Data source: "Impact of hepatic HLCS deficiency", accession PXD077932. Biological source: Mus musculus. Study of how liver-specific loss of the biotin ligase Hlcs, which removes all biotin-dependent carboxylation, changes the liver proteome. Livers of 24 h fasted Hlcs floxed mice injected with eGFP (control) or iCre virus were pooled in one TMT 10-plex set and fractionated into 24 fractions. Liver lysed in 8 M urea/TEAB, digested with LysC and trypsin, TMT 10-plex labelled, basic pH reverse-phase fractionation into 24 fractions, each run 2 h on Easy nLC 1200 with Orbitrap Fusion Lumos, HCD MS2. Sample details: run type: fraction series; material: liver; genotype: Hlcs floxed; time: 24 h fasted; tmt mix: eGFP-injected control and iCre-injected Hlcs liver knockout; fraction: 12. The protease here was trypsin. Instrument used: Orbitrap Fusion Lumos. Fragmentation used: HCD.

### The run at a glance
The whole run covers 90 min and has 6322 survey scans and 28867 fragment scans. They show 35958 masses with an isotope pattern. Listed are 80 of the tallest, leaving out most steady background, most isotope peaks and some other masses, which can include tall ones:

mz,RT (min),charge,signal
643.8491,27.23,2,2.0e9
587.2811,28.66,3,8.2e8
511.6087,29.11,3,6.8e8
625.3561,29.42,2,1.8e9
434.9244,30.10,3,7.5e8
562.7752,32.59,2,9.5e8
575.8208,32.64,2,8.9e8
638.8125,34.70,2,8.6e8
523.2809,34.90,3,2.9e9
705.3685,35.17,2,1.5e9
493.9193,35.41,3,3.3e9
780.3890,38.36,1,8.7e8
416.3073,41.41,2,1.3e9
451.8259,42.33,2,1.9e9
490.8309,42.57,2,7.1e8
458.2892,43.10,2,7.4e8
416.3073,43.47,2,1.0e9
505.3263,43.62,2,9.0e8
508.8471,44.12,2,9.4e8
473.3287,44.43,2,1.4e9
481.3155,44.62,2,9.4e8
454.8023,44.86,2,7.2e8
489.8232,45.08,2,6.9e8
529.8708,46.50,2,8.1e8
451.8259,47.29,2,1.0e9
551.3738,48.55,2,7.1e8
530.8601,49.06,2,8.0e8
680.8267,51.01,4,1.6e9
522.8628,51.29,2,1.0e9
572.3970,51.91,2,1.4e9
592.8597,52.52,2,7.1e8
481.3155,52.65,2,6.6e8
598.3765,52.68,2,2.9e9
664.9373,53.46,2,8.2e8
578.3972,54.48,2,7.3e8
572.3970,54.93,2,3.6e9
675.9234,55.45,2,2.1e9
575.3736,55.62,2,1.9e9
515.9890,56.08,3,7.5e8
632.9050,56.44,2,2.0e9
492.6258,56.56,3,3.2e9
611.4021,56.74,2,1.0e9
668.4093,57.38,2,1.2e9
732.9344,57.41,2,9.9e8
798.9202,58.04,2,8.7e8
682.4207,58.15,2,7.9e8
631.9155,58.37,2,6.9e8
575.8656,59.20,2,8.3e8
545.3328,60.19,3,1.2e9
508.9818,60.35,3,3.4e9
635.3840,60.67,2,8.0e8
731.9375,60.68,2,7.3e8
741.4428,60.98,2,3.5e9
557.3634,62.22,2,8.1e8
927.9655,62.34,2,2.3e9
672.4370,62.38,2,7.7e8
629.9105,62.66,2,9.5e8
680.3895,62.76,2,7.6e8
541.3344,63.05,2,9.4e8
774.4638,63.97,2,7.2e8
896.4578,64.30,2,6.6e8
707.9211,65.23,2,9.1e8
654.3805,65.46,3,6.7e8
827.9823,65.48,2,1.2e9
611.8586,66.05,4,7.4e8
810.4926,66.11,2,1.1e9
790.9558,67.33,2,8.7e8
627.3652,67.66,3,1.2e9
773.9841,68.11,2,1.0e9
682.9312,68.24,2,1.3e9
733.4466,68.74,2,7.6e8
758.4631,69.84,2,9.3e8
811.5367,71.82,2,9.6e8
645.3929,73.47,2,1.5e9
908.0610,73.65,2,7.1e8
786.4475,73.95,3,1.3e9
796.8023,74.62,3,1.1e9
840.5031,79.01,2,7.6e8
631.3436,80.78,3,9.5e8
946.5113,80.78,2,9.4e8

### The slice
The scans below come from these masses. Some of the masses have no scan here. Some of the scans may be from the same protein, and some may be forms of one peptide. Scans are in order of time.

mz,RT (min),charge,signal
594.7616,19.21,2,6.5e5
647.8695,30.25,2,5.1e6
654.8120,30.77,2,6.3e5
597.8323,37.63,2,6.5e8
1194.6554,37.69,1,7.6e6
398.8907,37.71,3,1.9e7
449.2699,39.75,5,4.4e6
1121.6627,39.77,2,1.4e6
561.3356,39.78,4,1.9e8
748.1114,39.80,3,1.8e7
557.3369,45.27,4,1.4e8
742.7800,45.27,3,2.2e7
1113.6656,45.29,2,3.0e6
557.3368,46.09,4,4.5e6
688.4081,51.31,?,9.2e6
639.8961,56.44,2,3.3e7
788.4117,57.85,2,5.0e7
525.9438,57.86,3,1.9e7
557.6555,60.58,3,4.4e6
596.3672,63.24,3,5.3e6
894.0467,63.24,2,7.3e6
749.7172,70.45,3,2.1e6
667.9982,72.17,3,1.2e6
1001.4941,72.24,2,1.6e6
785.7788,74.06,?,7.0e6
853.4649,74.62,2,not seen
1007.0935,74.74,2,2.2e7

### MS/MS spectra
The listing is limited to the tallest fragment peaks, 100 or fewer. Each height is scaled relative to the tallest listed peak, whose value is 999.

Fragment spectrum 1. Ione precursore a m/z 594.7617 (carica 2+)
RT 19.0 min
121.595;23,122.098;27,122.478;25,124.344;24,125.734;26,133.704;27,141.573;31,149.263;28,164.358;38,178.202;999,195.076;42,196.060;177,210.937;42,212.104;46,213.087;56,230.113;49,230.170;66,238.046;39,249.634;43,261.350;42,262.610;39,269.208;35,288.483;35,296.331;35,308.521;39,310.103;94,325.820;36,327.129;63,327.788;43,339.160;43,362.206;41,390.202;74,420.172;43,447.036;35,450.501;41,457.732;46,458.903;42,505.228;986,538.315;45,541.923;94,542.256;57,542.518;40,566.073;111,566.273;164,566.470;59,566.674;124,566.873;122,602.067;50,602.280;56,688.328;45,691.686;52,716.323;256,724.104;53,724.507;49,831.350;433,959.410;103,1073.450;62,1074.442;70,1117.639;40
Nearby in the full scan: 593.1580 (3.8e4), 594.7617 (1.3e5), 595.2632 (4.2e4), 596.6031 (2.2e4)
Annotation: y2-H2O at 212.10, y2-NH3 at 213.09, y2 at 230.11, intact tag at 230.17, int(DPN) at 327.13, a1 at 362.21, b1 at 390.20, b2 at 505.23, b3 at 602.28, a4 at 688.33, b4 at 716.32, b5 at 831.35, b6 at 959.41, b7 at 1073.45
Assignment: [TMT6plex]-C[Carbamidomethyl]DPNDQNP
Assignment confidence: secure, 99%
Alternative assignments: -

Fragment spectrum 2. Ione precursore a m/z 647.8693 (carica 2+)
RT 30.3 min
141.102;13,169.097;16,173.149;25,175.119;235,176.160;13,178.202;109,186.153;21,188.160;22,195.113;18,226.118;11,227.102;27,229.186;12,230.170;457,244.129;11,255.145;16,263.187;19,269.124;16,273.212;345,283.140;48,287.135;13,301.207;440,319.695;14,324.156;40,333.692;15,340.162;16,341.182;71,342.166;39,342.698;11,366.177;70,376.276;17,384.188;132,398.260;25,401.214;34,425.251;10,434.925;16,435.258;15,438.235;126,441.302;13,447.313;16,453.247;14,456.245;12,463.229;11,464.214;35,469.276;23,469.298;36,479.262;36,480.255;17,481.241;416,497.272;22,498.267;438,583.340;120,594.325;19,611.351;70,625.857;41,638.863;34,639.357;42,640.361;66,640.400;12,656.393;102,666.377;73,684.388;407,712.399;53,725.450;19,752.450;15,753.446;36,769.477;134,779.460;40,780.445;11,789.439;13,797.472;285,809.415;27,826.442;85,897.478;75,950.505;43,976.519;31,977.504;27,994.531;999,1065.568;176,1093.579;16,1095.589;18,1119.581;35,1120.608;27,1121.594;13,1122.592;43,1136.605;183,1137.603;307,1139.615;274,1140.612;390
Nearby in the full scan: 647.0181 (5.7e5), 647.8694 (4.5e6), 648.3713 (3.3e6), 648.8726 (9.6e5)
Annotation: int(PA-CO) at 141.10, int(PA) at 169.10, y1 at 175.12, int(PP) at 195.11, int(PE) at 227.10, intact tag at 230.17, a1 at 273.21, int(PAN) at 283.14, y2-NH3 at 287.14, b1 at 301.21, int(PPE) at 324.16, y3-NH3 at 384.19, b2 at 398.26, y3 at 401.21, a3 at 441.30, b3 at 469.30, y4-H2O at 480.26, y4-NH3 at 481.24, int(PANTI) at 497.27, y4 at 498.27, b4 at 583.34, y5-NH3 at 594.33, y5 at 611.35, prec-H2O++ at 638.86, prec-NH3++ at 639.36, a5 at 656.39, b5-H2O at 666.38, b5 at 684.39, y6 at 712.40, a6 at 769.48, b6-H2O at 779.46, b6-NH3 at 780.45, b6 at 797.47, y7-NH3 at 809.42, y7 at 826.44, y8 at 897.48, y9-H2O at 976.52, y9-NH3 at 977.50, y9 at 994.53
Assignment: [TMT6plex]-APANTIPPER
Assignment confidence: secure, 99%
Alternative assignments: -

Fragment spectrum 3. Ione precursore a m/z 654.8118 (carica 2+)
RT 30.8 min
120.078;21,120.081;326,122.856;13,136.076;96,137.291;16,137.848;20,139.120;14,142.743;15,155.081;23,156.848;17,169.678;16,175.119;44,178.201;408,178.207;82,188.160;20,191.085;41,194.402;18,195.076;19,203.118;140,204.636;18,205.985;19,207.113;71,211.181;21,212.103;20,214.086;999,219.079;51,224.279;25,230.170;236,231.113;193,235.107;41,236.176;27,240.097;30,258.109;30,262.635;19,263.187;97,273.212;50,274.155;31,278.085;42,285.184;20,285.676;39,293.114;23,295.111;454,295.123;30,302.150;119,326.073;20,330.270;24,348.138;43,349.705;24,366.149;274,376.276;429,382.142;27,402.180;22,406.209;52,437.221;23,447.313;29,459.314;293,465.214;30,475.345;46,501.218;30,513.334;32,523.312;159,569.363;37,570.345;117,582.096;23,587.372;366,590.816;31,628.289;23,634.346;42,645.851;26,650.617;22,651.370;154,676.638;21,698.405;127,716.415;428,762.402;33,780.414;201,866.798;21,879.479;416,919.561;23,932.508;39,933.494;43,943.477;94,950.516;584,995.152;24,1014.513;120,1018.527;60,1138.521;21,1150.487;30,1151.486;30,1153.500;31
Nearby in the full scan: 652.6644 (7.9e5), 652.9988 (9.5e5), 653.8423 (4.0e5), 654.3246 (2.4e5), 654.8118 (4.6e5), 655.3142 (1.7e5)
Annotation: -
Assignment: unknown

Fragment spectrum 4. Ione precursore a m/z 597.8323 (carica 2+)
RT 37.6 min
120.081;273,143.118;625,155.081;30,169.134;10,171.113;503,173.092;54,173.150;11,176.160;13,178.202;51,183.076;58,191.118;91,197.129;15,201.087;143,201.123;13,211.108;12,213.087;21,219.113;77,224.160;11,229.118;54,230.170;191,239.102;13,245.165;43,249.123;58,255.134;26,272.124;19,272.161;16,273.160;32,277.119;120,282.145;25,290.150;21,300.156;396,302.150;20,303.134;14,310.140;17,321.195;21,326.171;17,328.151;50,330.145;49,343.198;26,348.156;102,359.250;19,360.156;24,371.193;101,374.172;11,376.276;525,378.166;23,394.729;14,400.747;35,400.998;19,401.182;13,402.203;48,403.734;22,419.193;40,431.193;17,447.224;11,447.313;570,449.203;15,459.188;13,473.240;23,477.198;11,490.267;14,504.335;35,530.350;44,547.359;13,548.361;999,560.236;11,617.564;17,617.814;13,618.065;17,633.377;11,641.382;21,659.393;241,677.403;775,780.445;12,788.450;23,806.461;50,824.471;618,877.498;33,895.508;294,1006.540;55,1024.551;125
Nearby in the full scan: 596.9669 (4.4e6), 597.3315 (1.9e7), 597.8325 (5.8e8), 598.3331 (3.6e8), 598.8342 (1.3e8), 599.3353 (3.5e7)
Annotation: immonium F at 120.08, a2 at 143.12, int(TA-H2O) at 155.08, b2 at 171.11, int(TA) at 173.09, int(EA-H2O) at 183.08, int(AF-CO) at 191.12, int(EA) at 201.09, int(VE-CO) at 201.12, int(VE-H2O) at 211.11, int(AF) at 219.11, int(VE) at 229.12, intact tag at 230.17, int(FE-CO) at 249.12, a3 at 272.16, int(FE) at 277.12, b3-H2O at 282.15, b3 at 300.16, int(EAF-H2O) at 330.15, a4 at 343.20, int(EAF) at 348.16, y1-NH3 at 359.25, int(FET-H2O) at 360.16, b4 at 371.19, y1 at 376.28, int(FET) at 378.17, y5-H2O++ at 403.73, int(VEAF) at 447.22, y2 at 447.31, int(AFET) at 449.20, int(EAFE) at 477.20, y3-H2O at 530.35, y3 at 548.36, y4-H2O at 659.39, y4 at 677.40, y5-H2O at 806.46, y5 at 824.47, y6-H2O at 877.50, y6 at 895.51, y7-H2O at 1006.54, y7 at 1024.55
Assignment: AVEAFETAK[TMT6plex]
Assignment confidence: secure, 99%
Alternative assignments: -

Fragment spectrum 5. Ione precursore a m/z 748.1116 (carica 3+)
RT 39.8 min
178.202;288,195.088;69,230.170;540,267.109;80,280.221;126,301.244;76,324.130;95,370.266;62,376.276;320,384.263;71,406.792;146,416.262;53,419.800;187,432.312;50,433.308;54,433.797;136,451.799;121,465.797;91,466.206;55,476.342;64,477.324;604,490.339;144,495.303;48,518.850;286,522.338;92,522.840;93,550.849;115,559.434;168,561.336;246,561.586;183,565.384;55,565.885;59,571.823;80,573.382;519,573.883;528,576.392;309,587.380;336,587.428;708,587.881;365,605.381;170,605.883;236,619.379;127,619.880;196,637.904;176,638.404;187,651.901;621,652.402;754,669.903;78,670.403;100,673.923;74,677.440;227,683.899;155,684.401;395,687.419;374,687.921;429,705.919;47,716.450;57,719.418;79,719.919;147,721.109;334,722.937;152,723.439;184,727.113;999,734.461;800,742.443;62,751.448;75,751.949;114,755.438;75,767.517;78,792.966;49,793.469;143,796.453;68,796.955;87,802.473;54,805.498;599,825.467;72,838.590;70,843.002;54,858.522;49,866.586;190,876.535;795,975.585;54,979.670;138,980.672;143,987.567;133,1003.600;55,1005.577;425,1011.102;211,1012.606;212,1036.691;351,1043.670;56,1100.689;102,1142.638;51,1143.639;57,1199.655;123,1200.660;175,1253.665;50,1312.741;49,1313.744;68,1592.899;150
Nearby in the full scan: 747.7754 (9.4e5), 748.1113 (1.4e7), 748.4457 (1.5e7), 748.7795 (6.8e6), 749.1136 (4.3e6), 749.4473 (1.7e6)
Annotation: intact tag at 230.17, int(GHE) at 324.13, y1 at 376.28, b3++ at 416.26, b4++ at 465.80, y2 at 477.32, b5++ at 522.34, b5++ isotope at 522.84, b6++ at 550.85, a1 at 559.43, y9++ at 571.82, y3 at 576.39, b1 at 587.43, b7++ at 619.38, y4 at 677.44, b8++ at 683.90, y5-H2O at 716.45, b9++ at 719.42, y5 at 734.46, prec-NH3+++ at 742.44, b3-CH4SO at 767.52, y6 at 805.50, y7-H2O at 858.52, b4-CH4SO at 866.59, y7 at 876.54, b5-CH4SO at 979.67, b5-CH4SO isotope at 980.67, y8-H2O at 987.57, y8 at 1005.58, b6-CH4SO at 1036.69, b5 at 1043.67, b6 at 1100.69, y9 at 1142.64, y9 isotope at 1143.64, y10 at 1199.66, y10 isotope at 1200.66, y11 at 1312.74, y11 isotope at 1313.74
Assignment: [TMT6plex]-K[TMT6plex]PM[Oxidation]VLGHEAAGTVTK[TMT6plex]
Assignment confidence: secure, 99%
Alternative assignments: -

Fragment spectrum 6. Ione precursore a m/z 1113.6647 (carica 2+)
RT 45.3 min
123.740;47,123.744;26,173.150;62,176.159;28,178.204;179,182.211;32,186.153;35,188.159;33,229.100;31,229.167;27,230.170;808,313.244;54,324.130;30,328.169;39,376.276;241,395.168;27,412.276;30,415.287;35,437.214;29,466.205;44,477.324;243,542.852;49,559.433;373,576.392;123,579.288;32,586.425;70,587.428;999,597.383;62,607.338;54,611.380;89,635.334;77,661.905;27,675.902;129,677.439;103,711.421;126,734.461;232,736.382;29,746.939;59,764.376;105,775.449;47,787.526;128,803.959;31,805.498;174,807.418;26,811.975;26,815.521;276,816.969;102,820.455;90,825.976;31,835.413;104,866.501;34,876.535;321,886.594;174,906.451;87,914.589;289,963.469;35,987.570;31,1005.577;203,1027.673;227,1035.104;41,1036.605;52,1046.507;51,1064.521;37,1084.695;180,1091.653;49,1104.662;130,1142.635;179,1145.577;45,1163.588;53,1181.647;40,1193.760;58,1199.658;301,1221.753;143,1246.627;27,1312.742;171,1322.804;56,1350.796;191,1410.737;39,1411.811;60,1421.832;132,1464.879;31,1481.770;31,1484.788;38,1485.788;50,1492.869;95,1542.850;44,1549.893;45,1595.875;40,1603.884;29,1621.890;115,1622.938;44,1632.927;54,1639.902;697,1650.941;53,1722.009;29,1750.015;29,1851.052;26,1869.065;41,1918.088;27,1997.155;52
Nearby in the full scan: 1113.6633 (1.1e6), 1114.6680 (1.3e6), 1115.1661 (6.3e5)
Relative to scan 5, the neutral mass is about 16.00 Da lighter. Shared peaks include scan 5's y4, y5, y6, y7, y8, y9, y10 and y11. Moved by the same mass, divided by the ion's charge: scan 5's b5 to 1027.67, b6 to 1084.70, b7++ to 611.38, b8++ to 675.90, b9++ to 711.42.
Annotation: int(PM) at 229.10, intact tag at 230.17, int(GHE) at 324.13, int(PMV) at 328.17, y1 at 376.28, int(GHEA) at 395.17, int(LGHE) at 437.21, y2 at 477.32, a1 at 559.43, y3 at 576.39, b1 at 587.43, b7++ at 611.38, int(PMVLGH) at 635.33, b8++ at 675.90, y4 at 677.44, b9++ at 711.42, y5 at 734.46, b10++ at 746.94, b11++ at 775.45, a3 at 787.53, y6 at 805.50, b3 at 815.52, b12-H2O++ at 816.97, y14++ at 820.46, b12++ at 825.98, b13-H2O++ at 866.50, y7 at 876.54, a4 at 886.59, b4 at 914.59, y8-H2O at 987.57, y8 at 1005.58, b5 at 1027.67, b6 at 1084.70, prec-H2O++ at 1104.66, y9 at 1142.64, y10-H2O at 1181.65, a7 at 1193.76, y10 at 1199.66, b7 at 1221.75, y11 at 1312.74, a8 at 1322.80, b8 at 1350.80, y12 at 1411.81, b9 at 1421.83, a10 at 1464.88, b10 at 1492.87, y13 at 1542.85, b11 at 1549.89, y14-H2O at 1621.89, a12 at 1622.94, b12-H2O at 1632.93, y14 at 1639.90, b12 at 1650.94, a13 at 1722.01, b13 at 1750.02, b14 at 1851.05
Assignment: [TMT6plex]-K[TMT6plex]PMVLGHEAAGTVTK[TMT6plex]
Assignment confidence: secure, 99%
Alternative assignments: -

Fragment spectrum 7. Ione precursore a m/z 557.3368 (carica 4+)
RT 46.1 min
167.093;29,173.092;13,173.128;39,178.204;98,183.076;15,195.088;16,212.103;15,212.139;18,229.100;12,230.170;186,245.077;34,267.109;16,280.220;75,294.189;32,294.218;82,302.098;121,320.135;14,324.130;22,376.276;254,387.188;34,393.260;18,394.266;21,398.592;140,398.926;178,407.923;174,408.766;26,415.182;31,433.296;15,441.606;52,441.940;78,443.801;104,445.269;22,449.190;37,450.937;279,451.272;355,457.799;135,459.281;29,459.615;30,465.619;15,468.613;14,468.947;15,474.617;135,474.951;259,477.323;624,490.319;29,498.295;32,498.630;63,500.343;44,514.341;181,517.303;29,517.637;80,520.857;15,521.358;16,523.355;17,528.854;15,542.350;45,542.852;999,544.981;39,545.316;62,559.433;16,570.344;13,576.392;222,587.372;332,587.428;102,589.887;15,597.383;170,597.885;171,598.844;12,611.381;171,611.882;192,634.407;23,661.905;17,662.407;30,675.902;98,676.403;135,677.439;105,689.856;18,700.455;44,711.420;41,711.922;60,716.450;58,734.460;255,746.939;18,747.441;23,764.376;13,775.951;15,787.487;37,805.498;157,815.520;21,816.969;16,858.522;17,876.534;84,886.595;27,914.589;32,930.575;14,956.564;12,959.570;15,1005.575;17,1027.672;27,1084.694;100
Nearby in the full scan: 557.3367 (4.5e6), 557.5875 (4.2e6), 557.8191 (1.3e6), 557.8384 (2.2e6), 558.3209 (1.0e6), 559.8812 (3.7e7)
The same neutral mass as scan 6, in a different charge state. The peaks in common include that scan's y1, y2, y3, y4, y5, y6, y7 and y8.
Annotation: int(GH-CO) at 167.09, int(GH) at 195.09, int(PM) at 229.10, intact tag at 230.17, int(HE) at 267.11, b1++ at 294.22, int(GHE) at 324.13, y1 at 376.28, b7+++ at 407.92, b8+++ at 450.94, b8+++ isotope at 451.27, b4++ at 457.80, b9+++ at 474.62, y2 at 477.32, b10+++ at 498.30, b5++ at 514.34, b11+++ at 517.30, b6++ at 542.85, a1 at 559.43, y3 at 576.39, b1 at 587.43, b7++ at 611.38, b7++ isotope at 611.88, b8++ at 675.90, b8++ isotope at 676.40, y4 at 677.44, b9++ at 711.42, b9++ isotope at 711.92, y5-H2O at 716.45, y5 at 734.46, b10++ at 746.94, b10++ isotope at 747.44, y6-H2O at 787.49, y6 at 805.50, b3 at 815.52, b12-H2O++ at 816.97, y7-H2O at 858.52, y7 at 876.53, a4 at 886.60, b4 at 914.59, y8 at 1005.58, b5 at 1027.67, b6 at 1084.69
Assignment: [TMT6plex]-K[TMT6plex]PMVLGHEAAGTVTK[TMT6plex]
Assignment confidence: secure, 99%
Alternative assignments: -

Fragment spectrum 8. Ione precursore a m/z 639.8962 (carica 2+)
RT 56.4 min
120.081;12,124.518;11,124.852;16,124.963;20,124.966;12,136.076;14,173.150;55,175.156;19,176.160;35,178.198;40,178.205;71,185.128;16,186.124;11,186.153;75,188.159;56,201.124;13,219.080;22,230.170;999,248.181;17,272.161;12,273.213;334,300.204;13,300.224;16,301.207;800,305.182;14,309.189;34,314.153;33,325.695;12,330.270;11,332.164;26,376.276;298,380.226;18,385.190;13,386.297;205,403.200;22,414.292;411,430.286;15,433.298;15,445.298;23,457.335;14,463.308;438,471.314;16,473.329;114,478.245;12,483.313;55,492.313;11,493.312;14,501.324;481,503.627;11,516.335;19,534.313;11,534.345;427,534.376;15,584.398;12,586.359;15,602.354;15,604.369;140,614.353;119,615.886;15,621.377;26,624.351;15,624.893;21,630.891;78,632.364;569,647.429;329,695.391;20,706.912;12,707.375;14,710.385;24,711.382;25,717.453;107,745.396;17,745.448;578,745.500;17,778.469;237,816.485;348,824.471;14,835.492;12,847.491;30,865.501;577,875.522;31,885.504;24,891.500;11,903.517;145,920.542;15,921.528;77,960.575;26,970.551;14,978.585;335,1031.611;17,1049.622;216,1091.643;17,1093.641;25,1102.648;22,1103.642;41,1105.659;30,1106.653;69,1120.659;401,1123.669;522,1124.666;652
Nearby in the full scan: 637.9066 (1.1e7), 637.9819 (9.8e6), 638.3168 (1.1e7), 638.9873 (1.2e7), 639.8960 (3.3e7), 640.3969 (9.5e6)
Annotation: int(LA) at 185.13, int(IS) at 201.12, int(SM) at 219.08, intact tag at 230.17, int(LAS) at 272.16, a1 at 273.21, b1 at 301.21, int(ISM-H2O) at 314.15, int(ISM) at 332.16, y1 at 376.28, a2 at 386.30, int(SMLA) at 403.20, b2 at 414.29, y2-H2O at 445.30, y2 at 463.31, a3 at 473.33, b3-H2O at 483.31, b3 at 501.32, y3-H2O at 516.34, y3 at 534.35, a4 at 604.37, b4-H2O at 614.35, prec-H2O++ at 630.89, b4 at 632.36, y4 at 647.43, a5 at 717.45, b5 at 745.45, y5 at 778.47, b6 at 816.49, y6-H2O at 847.49, y6 at 865.50, a7 at 875.52, b7-H2O at 885.50, b7 at 903.52, y7-H2O at 960.58, y7 at 978.59
Assignment: [TMT6plex]-AISMLASK[TMT6plex]
Assignment confidence: secure, 99%
Alternative assignments: -

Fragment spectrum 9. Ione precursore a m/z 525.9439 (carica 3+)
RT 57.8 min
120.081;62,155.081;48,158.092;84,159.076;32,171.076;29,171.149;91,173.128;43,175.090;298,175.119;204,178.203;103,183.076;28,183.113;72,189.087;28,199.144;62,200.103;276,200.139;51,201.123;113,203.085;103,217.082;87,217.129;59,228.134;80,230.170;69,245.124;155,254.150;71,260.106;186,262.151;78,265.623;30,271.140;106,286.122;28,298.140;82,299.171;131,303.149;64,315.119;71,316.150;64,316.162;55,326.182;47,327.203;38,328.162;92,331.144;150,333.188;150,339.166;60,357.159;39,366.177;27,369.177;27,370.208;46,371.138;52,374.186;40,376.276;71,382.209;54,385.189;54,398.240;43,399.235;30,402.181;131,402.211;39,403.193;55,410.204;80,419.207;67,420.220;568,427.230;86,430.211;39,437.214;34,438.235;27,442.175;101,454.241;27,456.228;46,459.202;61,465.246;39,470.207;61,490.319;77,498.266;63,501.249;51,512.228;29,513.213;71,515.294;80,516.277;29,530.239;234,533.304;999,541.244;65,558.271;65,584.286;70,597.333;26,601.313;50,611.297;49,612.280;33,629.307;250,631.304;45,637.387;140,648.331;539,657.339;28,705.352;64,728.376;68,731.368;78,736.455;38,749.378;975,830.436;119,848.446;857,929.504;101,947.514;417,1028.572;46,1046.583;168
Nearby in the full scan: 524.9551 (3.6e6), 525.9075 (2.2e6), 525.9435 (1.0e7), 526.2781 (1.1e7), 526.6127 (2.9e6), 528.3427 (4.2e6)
Annotation: y1-NH3 at 158.09, int(SA) at 159.08, int(VV-CO) at 171.15, int(VT-CO) at 173.13, a2 at 175.09, y1 at 175.12, int(VT-H2O) at 183.11, int(TD-CO) at 189.09, int(VV) at 199.14, int(AQ) at 200.10, int(QV-CO) at 200.14, int(VT) at 201.12, b2 at 203.09, int(TD) at 217.08, int(QV) at 228.13, y2-NH3 at 245.12, b3 at 260.11, y2 at 262.15, int(AAQ) at 271.14, int(VTD-H2O) at 298.14, int(AQV) at 299.17, a4 at 303.15, int(VTD) at 316.15, y3-NH3 at 316.16, int(QVV) at 327.20, int(GAAQ) at 328.16, b4 at 331.14, y3 at 333.19, int(AAQV) at 370.21, a5 at 374.19, int(AQVV) at 398.24, b5 at 402.18, y4-H2O at 402.21, y4-NH3 at 403.19, y4 at 420.22, b6-H2O at 512.23, b6-NH3 at 513.21, y5-H2O at 515.29, y5-NH3 at 516.28, b6 at 530.24, y5 at 533.30, a7 at 601.31, b7-H2O at 611.30, b7-NH3 at 612.28, b7 at 629.31, y6-NH3 at 631.30, y6 at 648.33, b8 at 728.38, y7-H2O at 731.37, y7 at 749.38, y8-H2O at 830.44, y8 at 848.45, y9-H2O at 929.50, y9 at 947.51, y10-H2O at 1028.57, y10 at 1046.58
Assignment: AMGAAQVVVTDLSASR
Assignment confidence: secure, 99%
Alternative assignments: -

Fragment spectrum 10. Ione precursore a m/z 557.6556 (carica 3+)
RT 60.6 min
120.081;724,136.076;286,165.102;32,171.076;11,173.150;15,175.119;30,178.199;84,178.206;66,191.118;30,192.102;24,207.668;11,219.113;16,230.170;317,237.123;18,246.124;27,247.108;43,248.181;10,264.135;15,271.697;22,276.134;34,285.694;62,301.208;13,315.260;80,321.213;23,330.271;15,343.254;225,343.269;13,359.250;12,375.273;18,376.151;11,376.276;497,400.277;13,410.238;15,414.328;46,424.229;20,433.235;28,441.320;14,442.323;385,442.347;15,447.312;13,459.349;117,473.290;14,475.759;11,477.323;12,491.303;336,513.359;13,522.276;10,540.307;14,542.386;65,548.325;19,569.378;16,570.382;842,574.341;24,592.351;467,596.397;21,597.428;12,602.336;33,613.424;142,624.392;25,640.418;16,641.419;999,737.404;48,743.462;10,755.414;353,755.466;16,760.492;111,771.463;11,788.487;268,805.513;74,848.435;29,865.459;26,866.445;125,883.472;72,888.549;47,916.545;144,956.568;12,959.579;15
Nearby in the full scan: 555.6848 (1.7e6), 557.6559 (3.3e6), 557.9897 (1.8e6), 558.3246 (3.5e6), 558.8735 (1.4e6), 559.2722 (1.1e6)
Annotation: immonium F at 120.08, immonium Y at 136.08, int(AF-CO) at 191.12, int(AF) at 219.11, intact tag at 230.17, int(FQ) at 276.13, a1 at 315.26, b1 at 343.25, y1-NH3 at 359.25, y1 at 376.28, a2 at 414.33, y5-H2O++ at 433.24, b2 at 442.32, y2-H2O at 473.29, y2 at 491.30, a3 at 542.39, b3 at 570.38, y3-H2O at 574.34, y3 at 592.35, a4 at 613.42, b4-NH3 at 624.39, b4 at 641.42, y4-H2O at 737.40, y4 at 755.41, a5 at 760.49, b5-NH3 at 771.46, b5 at 788.49, y5-H2O at 865.46, y5-NH3 at 866.45, y5 at 883.47, a6 at 888.55, b6 at 916.55
Assignment: [TMT6plex]-LVQAFQYTDK[TMT6plex]
Assignment confidence: secure, 99%
Alternative assignments: -

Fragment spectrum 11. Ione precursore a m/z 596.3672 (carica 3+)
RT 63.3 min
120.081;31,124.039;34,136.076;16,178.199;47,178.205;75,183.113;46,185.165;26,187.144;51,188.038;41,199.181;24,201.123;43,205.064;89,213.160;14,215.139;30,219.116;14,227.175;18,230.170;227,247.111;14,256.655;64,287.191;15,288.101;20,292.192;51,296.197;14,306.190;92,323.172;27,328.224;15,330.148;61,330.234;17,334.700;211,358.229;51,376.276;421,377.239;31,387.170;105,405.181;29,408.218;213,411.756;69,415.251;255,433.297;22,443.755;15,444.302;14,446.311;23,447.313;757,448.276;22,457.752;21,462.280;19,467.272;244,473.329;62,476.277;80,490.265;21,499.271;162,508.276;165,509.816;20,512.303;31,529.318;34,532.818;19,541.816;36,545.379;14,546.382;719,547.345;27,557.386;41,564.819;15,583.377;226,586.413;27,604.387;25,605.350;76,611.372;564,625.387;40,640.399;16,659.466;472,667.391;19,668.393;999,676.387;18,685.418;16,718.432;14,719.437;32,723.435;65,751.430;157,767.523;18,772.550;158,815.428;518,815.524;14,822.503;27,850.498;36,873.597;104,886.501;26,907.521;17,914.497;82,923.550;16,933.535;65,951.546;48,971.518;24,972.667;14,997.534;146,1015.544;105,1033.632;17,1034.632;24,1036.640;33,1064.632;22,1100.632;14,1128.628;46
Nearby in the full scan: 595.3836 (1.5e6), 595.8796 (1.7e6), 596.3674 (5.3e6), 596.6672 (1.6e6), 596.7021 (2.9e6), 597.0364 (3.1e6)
Annotation: int(VT-H2O) at 183.11, int(LV-CO) at 185.17, int(TL-CO) at 187.14, int(LL-CO) at 199.18, int(VT) at 201.12, int(GM[Oxidation]) at 205.06, int(LV) at 213.16, int(TL) at 215.14, int(M[Oxidation]V-CO) at 219.12, int(LL) at 227.18, intact tag at 230.17, int(M[Oxidation]V) at 247.11, b1 at 287.19, int(TLL) at 328.22, y4++ at 330.23, b2 at 358.23, y1 at 376.28, int(GM[Oxidation]VT) at 405.18, b3 at 415.25, y2 at 447.31, b4 at 512.30, y3 at 546.38, a5 at 583.38, b5 at 611.37, a6 at 640.40, y4 at 659.47, b6 at 668.39, b7-CH4SO at 751.43, y5 at 772.55, b7 at 815.43, b8-CH4SO at 850.50, y6 at 873.60, a8 at 886.50, b8 at 914.50, b9-CH4SO at 951.55, y7 at 972.67, b9-H2O at 997.53, b9 at 1015.54, b10-CH4SO at 1064.63, a10 at 1100.63, b10 at 1128.63
Assignment: [TMT6plex]-GAGPVGM[Oxidation]VTLLVAK[TMT6plex]
Assignment confidence: secure, 99%
Alternative assignments: -

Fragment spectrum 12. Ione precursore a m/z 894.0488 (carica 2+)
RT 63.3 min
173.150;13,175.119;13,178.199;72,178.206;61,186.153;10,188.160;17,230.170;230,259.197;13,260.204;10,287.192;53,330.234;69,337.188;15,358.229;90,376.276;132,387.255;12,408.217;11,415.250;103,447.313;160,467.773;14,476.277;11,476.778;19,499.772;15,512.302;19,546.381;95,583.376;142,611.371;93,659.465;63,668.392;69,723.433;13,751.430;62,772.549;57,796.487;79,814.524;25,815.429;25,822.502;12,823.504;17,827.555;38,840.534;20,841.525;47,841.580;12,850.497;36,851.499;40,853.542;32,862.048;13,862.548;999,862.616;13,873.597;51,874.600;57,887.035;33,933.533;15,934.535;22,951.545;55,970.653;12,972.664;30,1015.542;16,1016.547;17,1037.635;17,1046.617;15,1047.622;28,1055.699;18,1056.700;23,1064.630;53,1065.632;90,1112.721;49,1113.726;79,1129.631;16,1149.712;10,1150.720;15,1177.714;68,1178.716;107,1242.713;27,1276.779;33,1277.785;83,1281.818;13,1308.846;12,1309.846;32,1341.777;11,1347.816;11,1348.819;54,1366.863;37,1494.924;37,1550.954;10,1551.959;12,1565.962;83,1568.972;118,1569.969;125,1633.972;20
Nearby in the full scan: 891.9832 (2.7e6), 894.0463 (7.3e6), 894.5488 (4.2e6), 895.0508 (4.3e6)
Same neutral mass as scan 11, at another charge and at about the same time. The peaks in common include scan 11's b9, y1, y2, y3, y4, y5, y6 and y7.
Annotation: intact tag at 230.17, a1 at 259.20, b1 at 287.19, a2 at 330.23, b2 at 358.23, y1 at 376.28, a3 at 387.26, b3 at 415.25, y2 at 447.31, b4 at 512.30, y3 at 546.38, a5 at 583.38, b5 at 611.37, y4 at 659.47, b6 at 668.39, b7-CH4SO at 751.43, y5 at 772.55, b7 at 815.43, b8-CH4SO at 850.50, prec-CH4SO++ at 862.05, y6 at 873.60, y6 isotope at 874.60, b9-CH4SO at 951.55, y7 at 972.66, b9 at 1015.54, b9 isotope at 1016.55, y8-CH4SO at 1055.70, y8-CH4SO isotope at 1056.70, b10-CH4SO at 1064.63, y9-CH4SO at 1112.72, b11-CH4SO at 1177.71, b12-CH4SO at 1276.78, y11-CH4SO at 1308.85, b13-CH4SO at 1347.82
Assignment: [TMT6plex]-GAGPVGM[Oxidation]VTLLVAK[TMT6plex]
Assignment confidence: secure, 99%
Alternative assignments: -

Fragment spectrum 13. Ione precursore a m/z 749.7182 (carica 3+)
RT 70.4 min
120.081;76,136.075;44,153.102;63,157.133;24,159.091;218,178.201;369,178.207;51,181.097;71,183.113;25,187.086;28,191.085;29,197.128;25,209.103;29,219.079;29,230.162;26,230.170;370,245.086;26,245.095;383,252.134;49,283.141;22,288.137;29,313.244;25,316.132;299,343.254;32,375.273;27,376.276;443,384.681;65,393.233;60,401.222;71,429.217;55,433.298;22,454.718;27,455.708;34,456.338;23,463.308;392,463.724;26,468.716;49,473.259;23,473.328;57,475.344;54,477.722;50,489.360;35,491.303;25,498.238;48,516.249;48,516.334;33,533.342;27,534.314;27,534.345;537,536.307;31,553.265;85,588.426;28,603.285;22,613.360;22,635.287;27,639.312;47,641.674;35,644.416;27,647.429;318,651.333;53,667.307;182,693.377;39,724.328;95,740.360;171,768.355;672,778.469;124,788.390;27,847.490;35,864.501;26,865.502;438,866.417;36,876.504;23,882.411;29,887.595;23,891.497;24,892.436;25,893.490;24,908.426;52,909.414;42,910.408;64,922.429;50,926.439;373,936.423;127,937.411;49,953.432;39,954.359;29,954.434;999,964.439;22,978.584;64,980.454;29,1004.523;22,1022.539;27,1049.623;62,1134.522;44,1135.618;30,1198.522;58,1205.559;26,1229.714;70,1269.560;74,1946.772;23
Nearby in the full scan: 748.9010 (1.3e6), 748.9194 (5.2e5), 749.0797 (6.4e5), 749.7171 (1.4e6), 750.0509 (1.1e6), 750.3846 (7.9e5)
Against scan 8, the neutral mass is about 968.35 Da heavier. The peaks in common include scan 8's y1, y2, y3, y4, y5, y6 and y7. Shifted by that mass: that scan's b1 to 1269.56 (b8 here).
Annotation: immonium Y at 136.08, immonium W at 159.09, int(M[Oxidation]A-CO) at 191.09, int(M[Oxidation]A) at 219.08, intact tag at 230.17, int(PM[Oxidation]) at 245.10, int(TW) at 288.14, int(PM[Oxidation]A) at 316.13, y1 at 376.28, b1 at 393.23, int(PM[Oxidation]AI) at 429.22, y2 at 463.31, int(PM[Oxidation]AIS) at 516.25, y3-H2O at 516.33, y3 at 534.35, b2 at 553.27, a3 at 639.31, y4 at 647.43, b3 at 667.31, a4 at 740.36, b4 at 768.36, y5 at 778.47, y6-H2O at 847.49, y6 at 865.50, a5 at 926.44, b5-H2O at 936.42, b5-NH3 at 937.41, b5 at 954.43, y7 at 978.58, y8 at 1049.62, b7-CH4SO at 1134.52, b7 at 1198.52, b8-CH4SO at 1205.56, y10-CH4SO at 1229.71, b8 at 1269.56
Assignment: [TMT6plex]-YC[Carbamidomethyl]NTWPM[Oxidation]AISMLASK[TMT6plex]
Assignment confidence: secure, 99%
Alternative assignments: -

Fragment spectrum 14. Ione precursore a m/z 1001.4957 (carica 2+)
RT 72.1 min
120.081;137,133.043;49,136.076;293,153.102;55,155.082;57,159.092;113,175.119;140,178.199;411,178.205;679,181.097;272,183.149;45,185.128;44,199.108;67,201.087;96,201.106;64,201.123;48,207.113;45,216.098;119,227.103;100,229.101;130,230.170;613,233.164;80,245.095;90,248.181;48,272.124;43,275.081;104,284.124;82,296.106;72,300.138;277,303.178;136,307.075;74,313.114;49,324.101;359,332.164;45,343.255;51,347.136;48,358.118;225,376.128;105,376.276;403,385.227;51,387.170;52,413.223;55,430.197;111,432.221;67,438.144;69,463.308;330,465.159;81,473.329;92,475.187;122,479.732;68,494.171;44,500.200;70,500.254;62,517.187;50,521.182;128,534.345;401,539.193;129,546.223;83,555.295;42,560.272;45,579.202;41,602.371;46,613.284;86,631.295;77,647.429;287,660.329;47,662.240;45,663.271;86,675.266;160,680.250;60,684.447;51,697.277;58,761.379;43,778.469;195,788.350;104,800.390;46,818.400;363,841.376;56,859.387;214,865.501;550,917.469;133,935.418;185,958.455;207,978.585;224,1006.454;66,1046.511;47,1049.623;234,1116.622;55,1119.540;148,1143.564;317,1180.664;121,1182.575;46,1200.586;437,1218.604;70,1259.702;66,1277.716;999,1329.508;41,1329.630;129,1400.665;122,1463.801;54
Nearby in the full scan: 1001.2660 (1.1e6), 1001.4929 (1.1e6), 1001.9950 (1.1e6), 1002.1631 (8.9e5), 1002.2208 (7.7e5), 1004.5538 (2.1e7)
Against scan 13, the neutral mass is about 245.16 Da lighter. Recurring here: scan 13's y1, y2, y3, y4, y5, y6, y7 and y8.
Annotation: immonium C(cam) at 133.04, immonium Y at 136.08, immonium W at 159.09, intact tag at 230.17, a2 at 296.11, int(PMA) at 300.14, b2 at 324.10, int(ISM) at 332.16, int(C[Carbamidomethyl]NT-H2O) at 358.12, int(C[Carbamidomethyl]NT) at 376.13, y1 at 376.28, int(PMAI) at 413.22, b3 at 438.14, y2 at 463.31, int(PMAIS) at 500.25, b4-H2O at 521.18, y3 at 534.35, b4 at 539.19, int(PMAISM) at 631.30, y4 at 647.43, y5 at 778.47, y6 at 865.50, y7 at 978.59, y8 at 1049.62, y9 at 1180.66, y10-H2O at 1259.70, y10 at 1277.72, y11 at 1463.80
Assignment: YC[Carbamidomethyl]NTWPMAISMLASK[TMT6plex]
Assignment confidence: secure, 99%
Alternative assignments: -

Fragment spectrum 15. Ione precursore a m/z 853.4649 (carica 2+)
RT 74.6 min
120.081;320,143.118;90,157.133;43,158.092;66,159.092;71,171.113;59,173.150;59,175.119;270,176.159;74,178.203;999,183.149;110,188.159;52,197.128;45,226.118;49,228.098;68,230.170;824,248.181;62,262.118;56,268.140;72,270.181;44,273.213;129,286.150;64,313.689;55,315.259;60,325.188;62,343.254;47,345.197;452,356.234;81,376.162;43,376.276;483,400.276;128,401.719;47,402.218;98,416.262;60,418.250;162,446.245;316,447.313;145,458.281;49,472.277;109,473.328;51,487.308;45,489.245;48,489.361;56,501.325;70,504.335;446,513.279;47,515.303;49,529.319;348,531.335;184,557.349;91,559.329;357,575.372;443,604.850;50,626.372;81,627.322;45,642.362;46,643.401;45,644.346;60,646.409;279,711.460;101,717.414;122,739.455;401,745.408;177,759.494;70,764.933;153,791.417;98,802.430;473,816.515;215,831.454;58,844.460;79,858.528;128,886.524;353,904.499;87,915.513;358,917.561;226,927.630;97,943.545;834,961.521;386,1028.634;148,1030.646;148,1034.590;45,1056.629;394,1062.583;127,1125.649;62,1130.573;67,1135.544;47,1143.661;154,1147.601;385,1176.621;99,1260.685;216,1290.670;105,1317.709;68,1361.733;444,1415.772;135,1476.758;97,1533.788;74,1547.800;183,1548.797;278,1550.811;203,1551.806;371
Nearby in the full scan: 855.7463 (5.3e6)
Annotation: immonium F at 120.08, y1-NH3 at 158.09, immonium W at 159.09, y1 at 175.12, intact tag at 230.17, y2-NH3 at 286.15, b1 at 345.20, int(FNN) at 376.16, y3 at 416.26, a2 at 418.25, b2 at 446.25, int(LFNN) at 489.25, y4-NH3 at 513.28, a3 at 531.34, b3 at 559.33, y5-NH3 at 627.32, y5 at 644.35, a4 at 717.41, b4 at 745.41, y6 at 791.42, b5 at 802.43, prec-H2O++ at 844.46, y7 at 904.50, b6 at 915.51, y8 at 961.52, a7 at 1034.59, b7 at 1062.58, y9-NH3 at 1130.57, y9 at 1147.60, b8 at 1176.62, y10 at 1260.69, b9 at 1290.67, y11 at 1361.73
Assignment: [TMT6plex]-DTLWGLFNNLQR
Assignment confidence: secure, 99%
Alternative assignments: -

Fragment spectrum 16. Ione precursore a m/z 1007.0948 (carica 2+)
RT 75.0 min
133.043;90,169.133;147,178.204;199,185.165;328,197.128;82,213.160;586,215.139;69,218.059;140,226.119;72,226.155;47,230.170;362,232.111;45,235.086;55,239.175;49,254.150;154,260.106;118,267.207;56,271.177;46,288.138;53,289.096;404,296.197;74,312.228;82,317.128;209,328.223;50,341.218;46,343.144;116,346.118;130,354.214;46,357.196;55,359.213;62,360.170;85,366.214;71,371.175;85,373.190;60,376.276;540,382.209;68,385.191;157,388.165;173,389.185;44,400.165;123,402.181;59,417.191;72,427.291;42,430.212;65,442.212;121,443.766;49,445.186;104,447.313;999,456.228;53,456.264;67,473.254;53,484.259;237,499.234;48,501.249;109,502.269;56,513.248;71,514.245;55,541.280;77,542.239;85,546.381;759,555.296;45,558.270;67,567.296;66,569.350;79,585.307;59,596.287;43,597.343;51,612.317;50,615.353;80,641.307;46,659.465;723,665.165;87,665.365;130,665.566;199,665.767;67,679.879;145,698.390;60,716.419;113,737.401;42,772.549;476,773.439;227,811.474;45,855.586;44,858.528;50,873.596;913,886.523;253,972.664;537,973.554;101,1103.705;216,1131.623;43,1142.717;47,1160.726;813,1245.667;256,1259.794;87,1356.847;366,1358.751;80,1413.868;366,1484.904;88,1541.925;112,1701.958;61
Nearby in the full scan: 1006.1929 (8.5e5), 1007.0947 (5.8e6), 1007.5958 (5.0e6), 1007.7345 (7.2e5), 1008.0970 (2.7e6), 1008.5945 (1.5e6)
Compared with scan 12, the neutral mass is about 226.09 Da heavier. Shared peaks include that scan's y1, y2, y3, y4, y5, y6 and y7.
Annotation: immonium C(cam) at 133.04, int(PV-CO) at 169.13, a2 at 185.17, int(PV) at 197.13, b2 at 213.16, int(TL) at 215.14, int(C[Carbamidomethyl]G) at 218.06, int(AGP) at 226.12, intact tag at 230.17, int(VC[Carbamidomethyl]-CO) at 232.11, int(GPV) at 254.15, int(VC[Carbamidomethyl]) at 260.11, int(VGM) at 288.14, int(C[Carbamidomethyl]GA) at 289.10, b3 at 312.23, int(VC[Carbamidomethyl]G) at 317.13, int(TLL) at 328.22, int(C[Carbamidomethyl]GAG) at 346.12, int(LVC[Carbamidomethyl]) at 373.19, y1 at 376.28, int(PVGM) at 385.19, int(VC[Carbamidomethyl]GA) at 388.17, int(GMVT) at 389.19, int(VTLL) at 427.29, int(LVC[Carbamidomethyl]G) at 430.21, y2 at 447.31, int(PVGMV) at 484.26, y3 at 546.38, int(PVGMVT) at 585.31, y4 at 659.47, y5 at 772.55, y6-H2O at 855.59, y6 at 873.60, y7 at 972.66, y8 at 1103.71, y9-H2O at 1142.72, y9 at 1160.73, y10 at 1259.79, y11 at 1356.85, y12 at 1413.87, y13 at 1484.90, y14 at 1541.93, y15 at 1701.96
Assignment: VLVC[Carbamidomethyl]GAGPVGMVTLLVAK[TMT6plex]
Assignment confidence: secure, 99%
Alternative assignments: -

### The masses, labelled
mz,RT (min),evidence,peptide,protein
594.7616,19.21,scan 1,[TMT6plex]-C[Carbamidomethyl]DPNDQNP,Sord
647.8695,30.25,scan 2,[TMT6plex]-APANTIPPER,Mavs
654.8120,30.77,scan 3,unlabelled,-
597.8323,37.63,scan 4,AVEAFETAK[TMT6plex],Sord
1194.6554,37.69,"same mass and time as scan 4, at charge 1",AVEAFETAK[TMT6plex],Sord
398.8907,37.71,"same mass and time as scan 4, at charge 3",AVEAFETAK[TMT6plex],Sord
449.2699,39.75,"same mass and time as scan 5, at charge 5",[TMT6plex]-K[TMT6plex]PM[Oxidation]VLGHEAAGTVTK[TMT6plex],Sord
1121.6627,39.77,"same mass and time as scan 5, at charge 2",[TMT6plex]-K[TMT6plex]PM[Oxidation]VLGHEAAGTVTK[TMT6plex],Sord
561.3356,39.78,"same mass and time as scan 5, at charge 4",[TMT6plex]-K[TMT6plex]PM[Oxidation]VLGHEAAGTVTK[TMT6plex],Sord
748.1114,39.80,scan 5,[TMT6plex]-K[TMT6plex]PM[Oxidation]VLGHEAAGTVTK[TMT6plex],Sord
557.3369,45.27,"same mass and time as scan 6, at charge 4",[TMT6plex]-K[TMT6plex]PMVLGHEAAGTVTK[TMT6plex],Sord
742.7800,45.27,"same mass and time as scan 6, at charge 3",[TMT6plex]-K[TMT6plex]PMVLGHEAAGTVTK[TMT6plex],Sord
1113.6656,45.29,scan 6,[TMT6plex]-K[TMT6plex]PMVLGHEAAGTVTK[TMT6plex],Sord
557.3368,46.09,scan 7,[TMT6plex]-K[TMT6plex]PMVLGHEAAGTVTK[TMT6plex],Sord
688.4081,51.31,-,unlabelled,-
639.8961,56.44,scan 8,[TMT6plex]-AISMLASK[TMT6plex],Sord
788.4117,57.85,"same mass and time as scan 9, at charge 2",AMGAAQVVVTDLSASR,Sord
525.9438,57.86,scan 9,AMGAAQVVVTDLSASR,Sord
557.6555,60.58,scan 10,[TMT6plex]-LVQAFQYTDK[TMT6plex],Prdx4
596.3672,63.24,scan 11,[TMT6plex]-GAGPVGM[Oxidation]VTLLVAK[TMT6plex],Sord
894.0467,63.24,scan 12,[TMT6plex]-GAGPVGM[Oxidation]VTLLVAK[TMT6plex],Sord
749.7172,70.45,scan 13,[TMT6plex]-YC[Carbamidomethyl]NTWPM[Oxidation]AISMLASK[TMT6plex],Sord
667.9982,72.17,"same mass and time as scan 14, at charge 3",YC[Carbamidomethyl]NTWPMAISMLASK[TMT6plex],Sord
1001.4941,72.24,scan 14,YC[Carbamidomethyl]NTWPMAISMLASK[TMT6plex],Sord
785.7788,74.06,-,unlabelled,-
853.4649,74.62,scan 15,[TMT6plex]-DTLWGLFNNLQR,Mavs
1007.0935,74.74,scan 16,VLVC[Carbamidomethyl]GAGPVGMVTLLVAK[TMT6plex],Sord

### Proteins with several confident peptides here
- Scans 1, 4, 5, 6, 7, 8, 9, 11, 12, 13, 14 and 16: 8 peptides of Sorbitol dehydrogenase (Sord, Q64442). These scans cover residues 64-78, 176-209, 300-314, 331-339 and 350-357 of its 357 residues.
- Scans 2 and 15: 2 peptides of Mitochondrial antiviral-signaling protein (Mavs, Q8VCF0). These scans cover residues 53-64 and 347-356 of its 503 residues.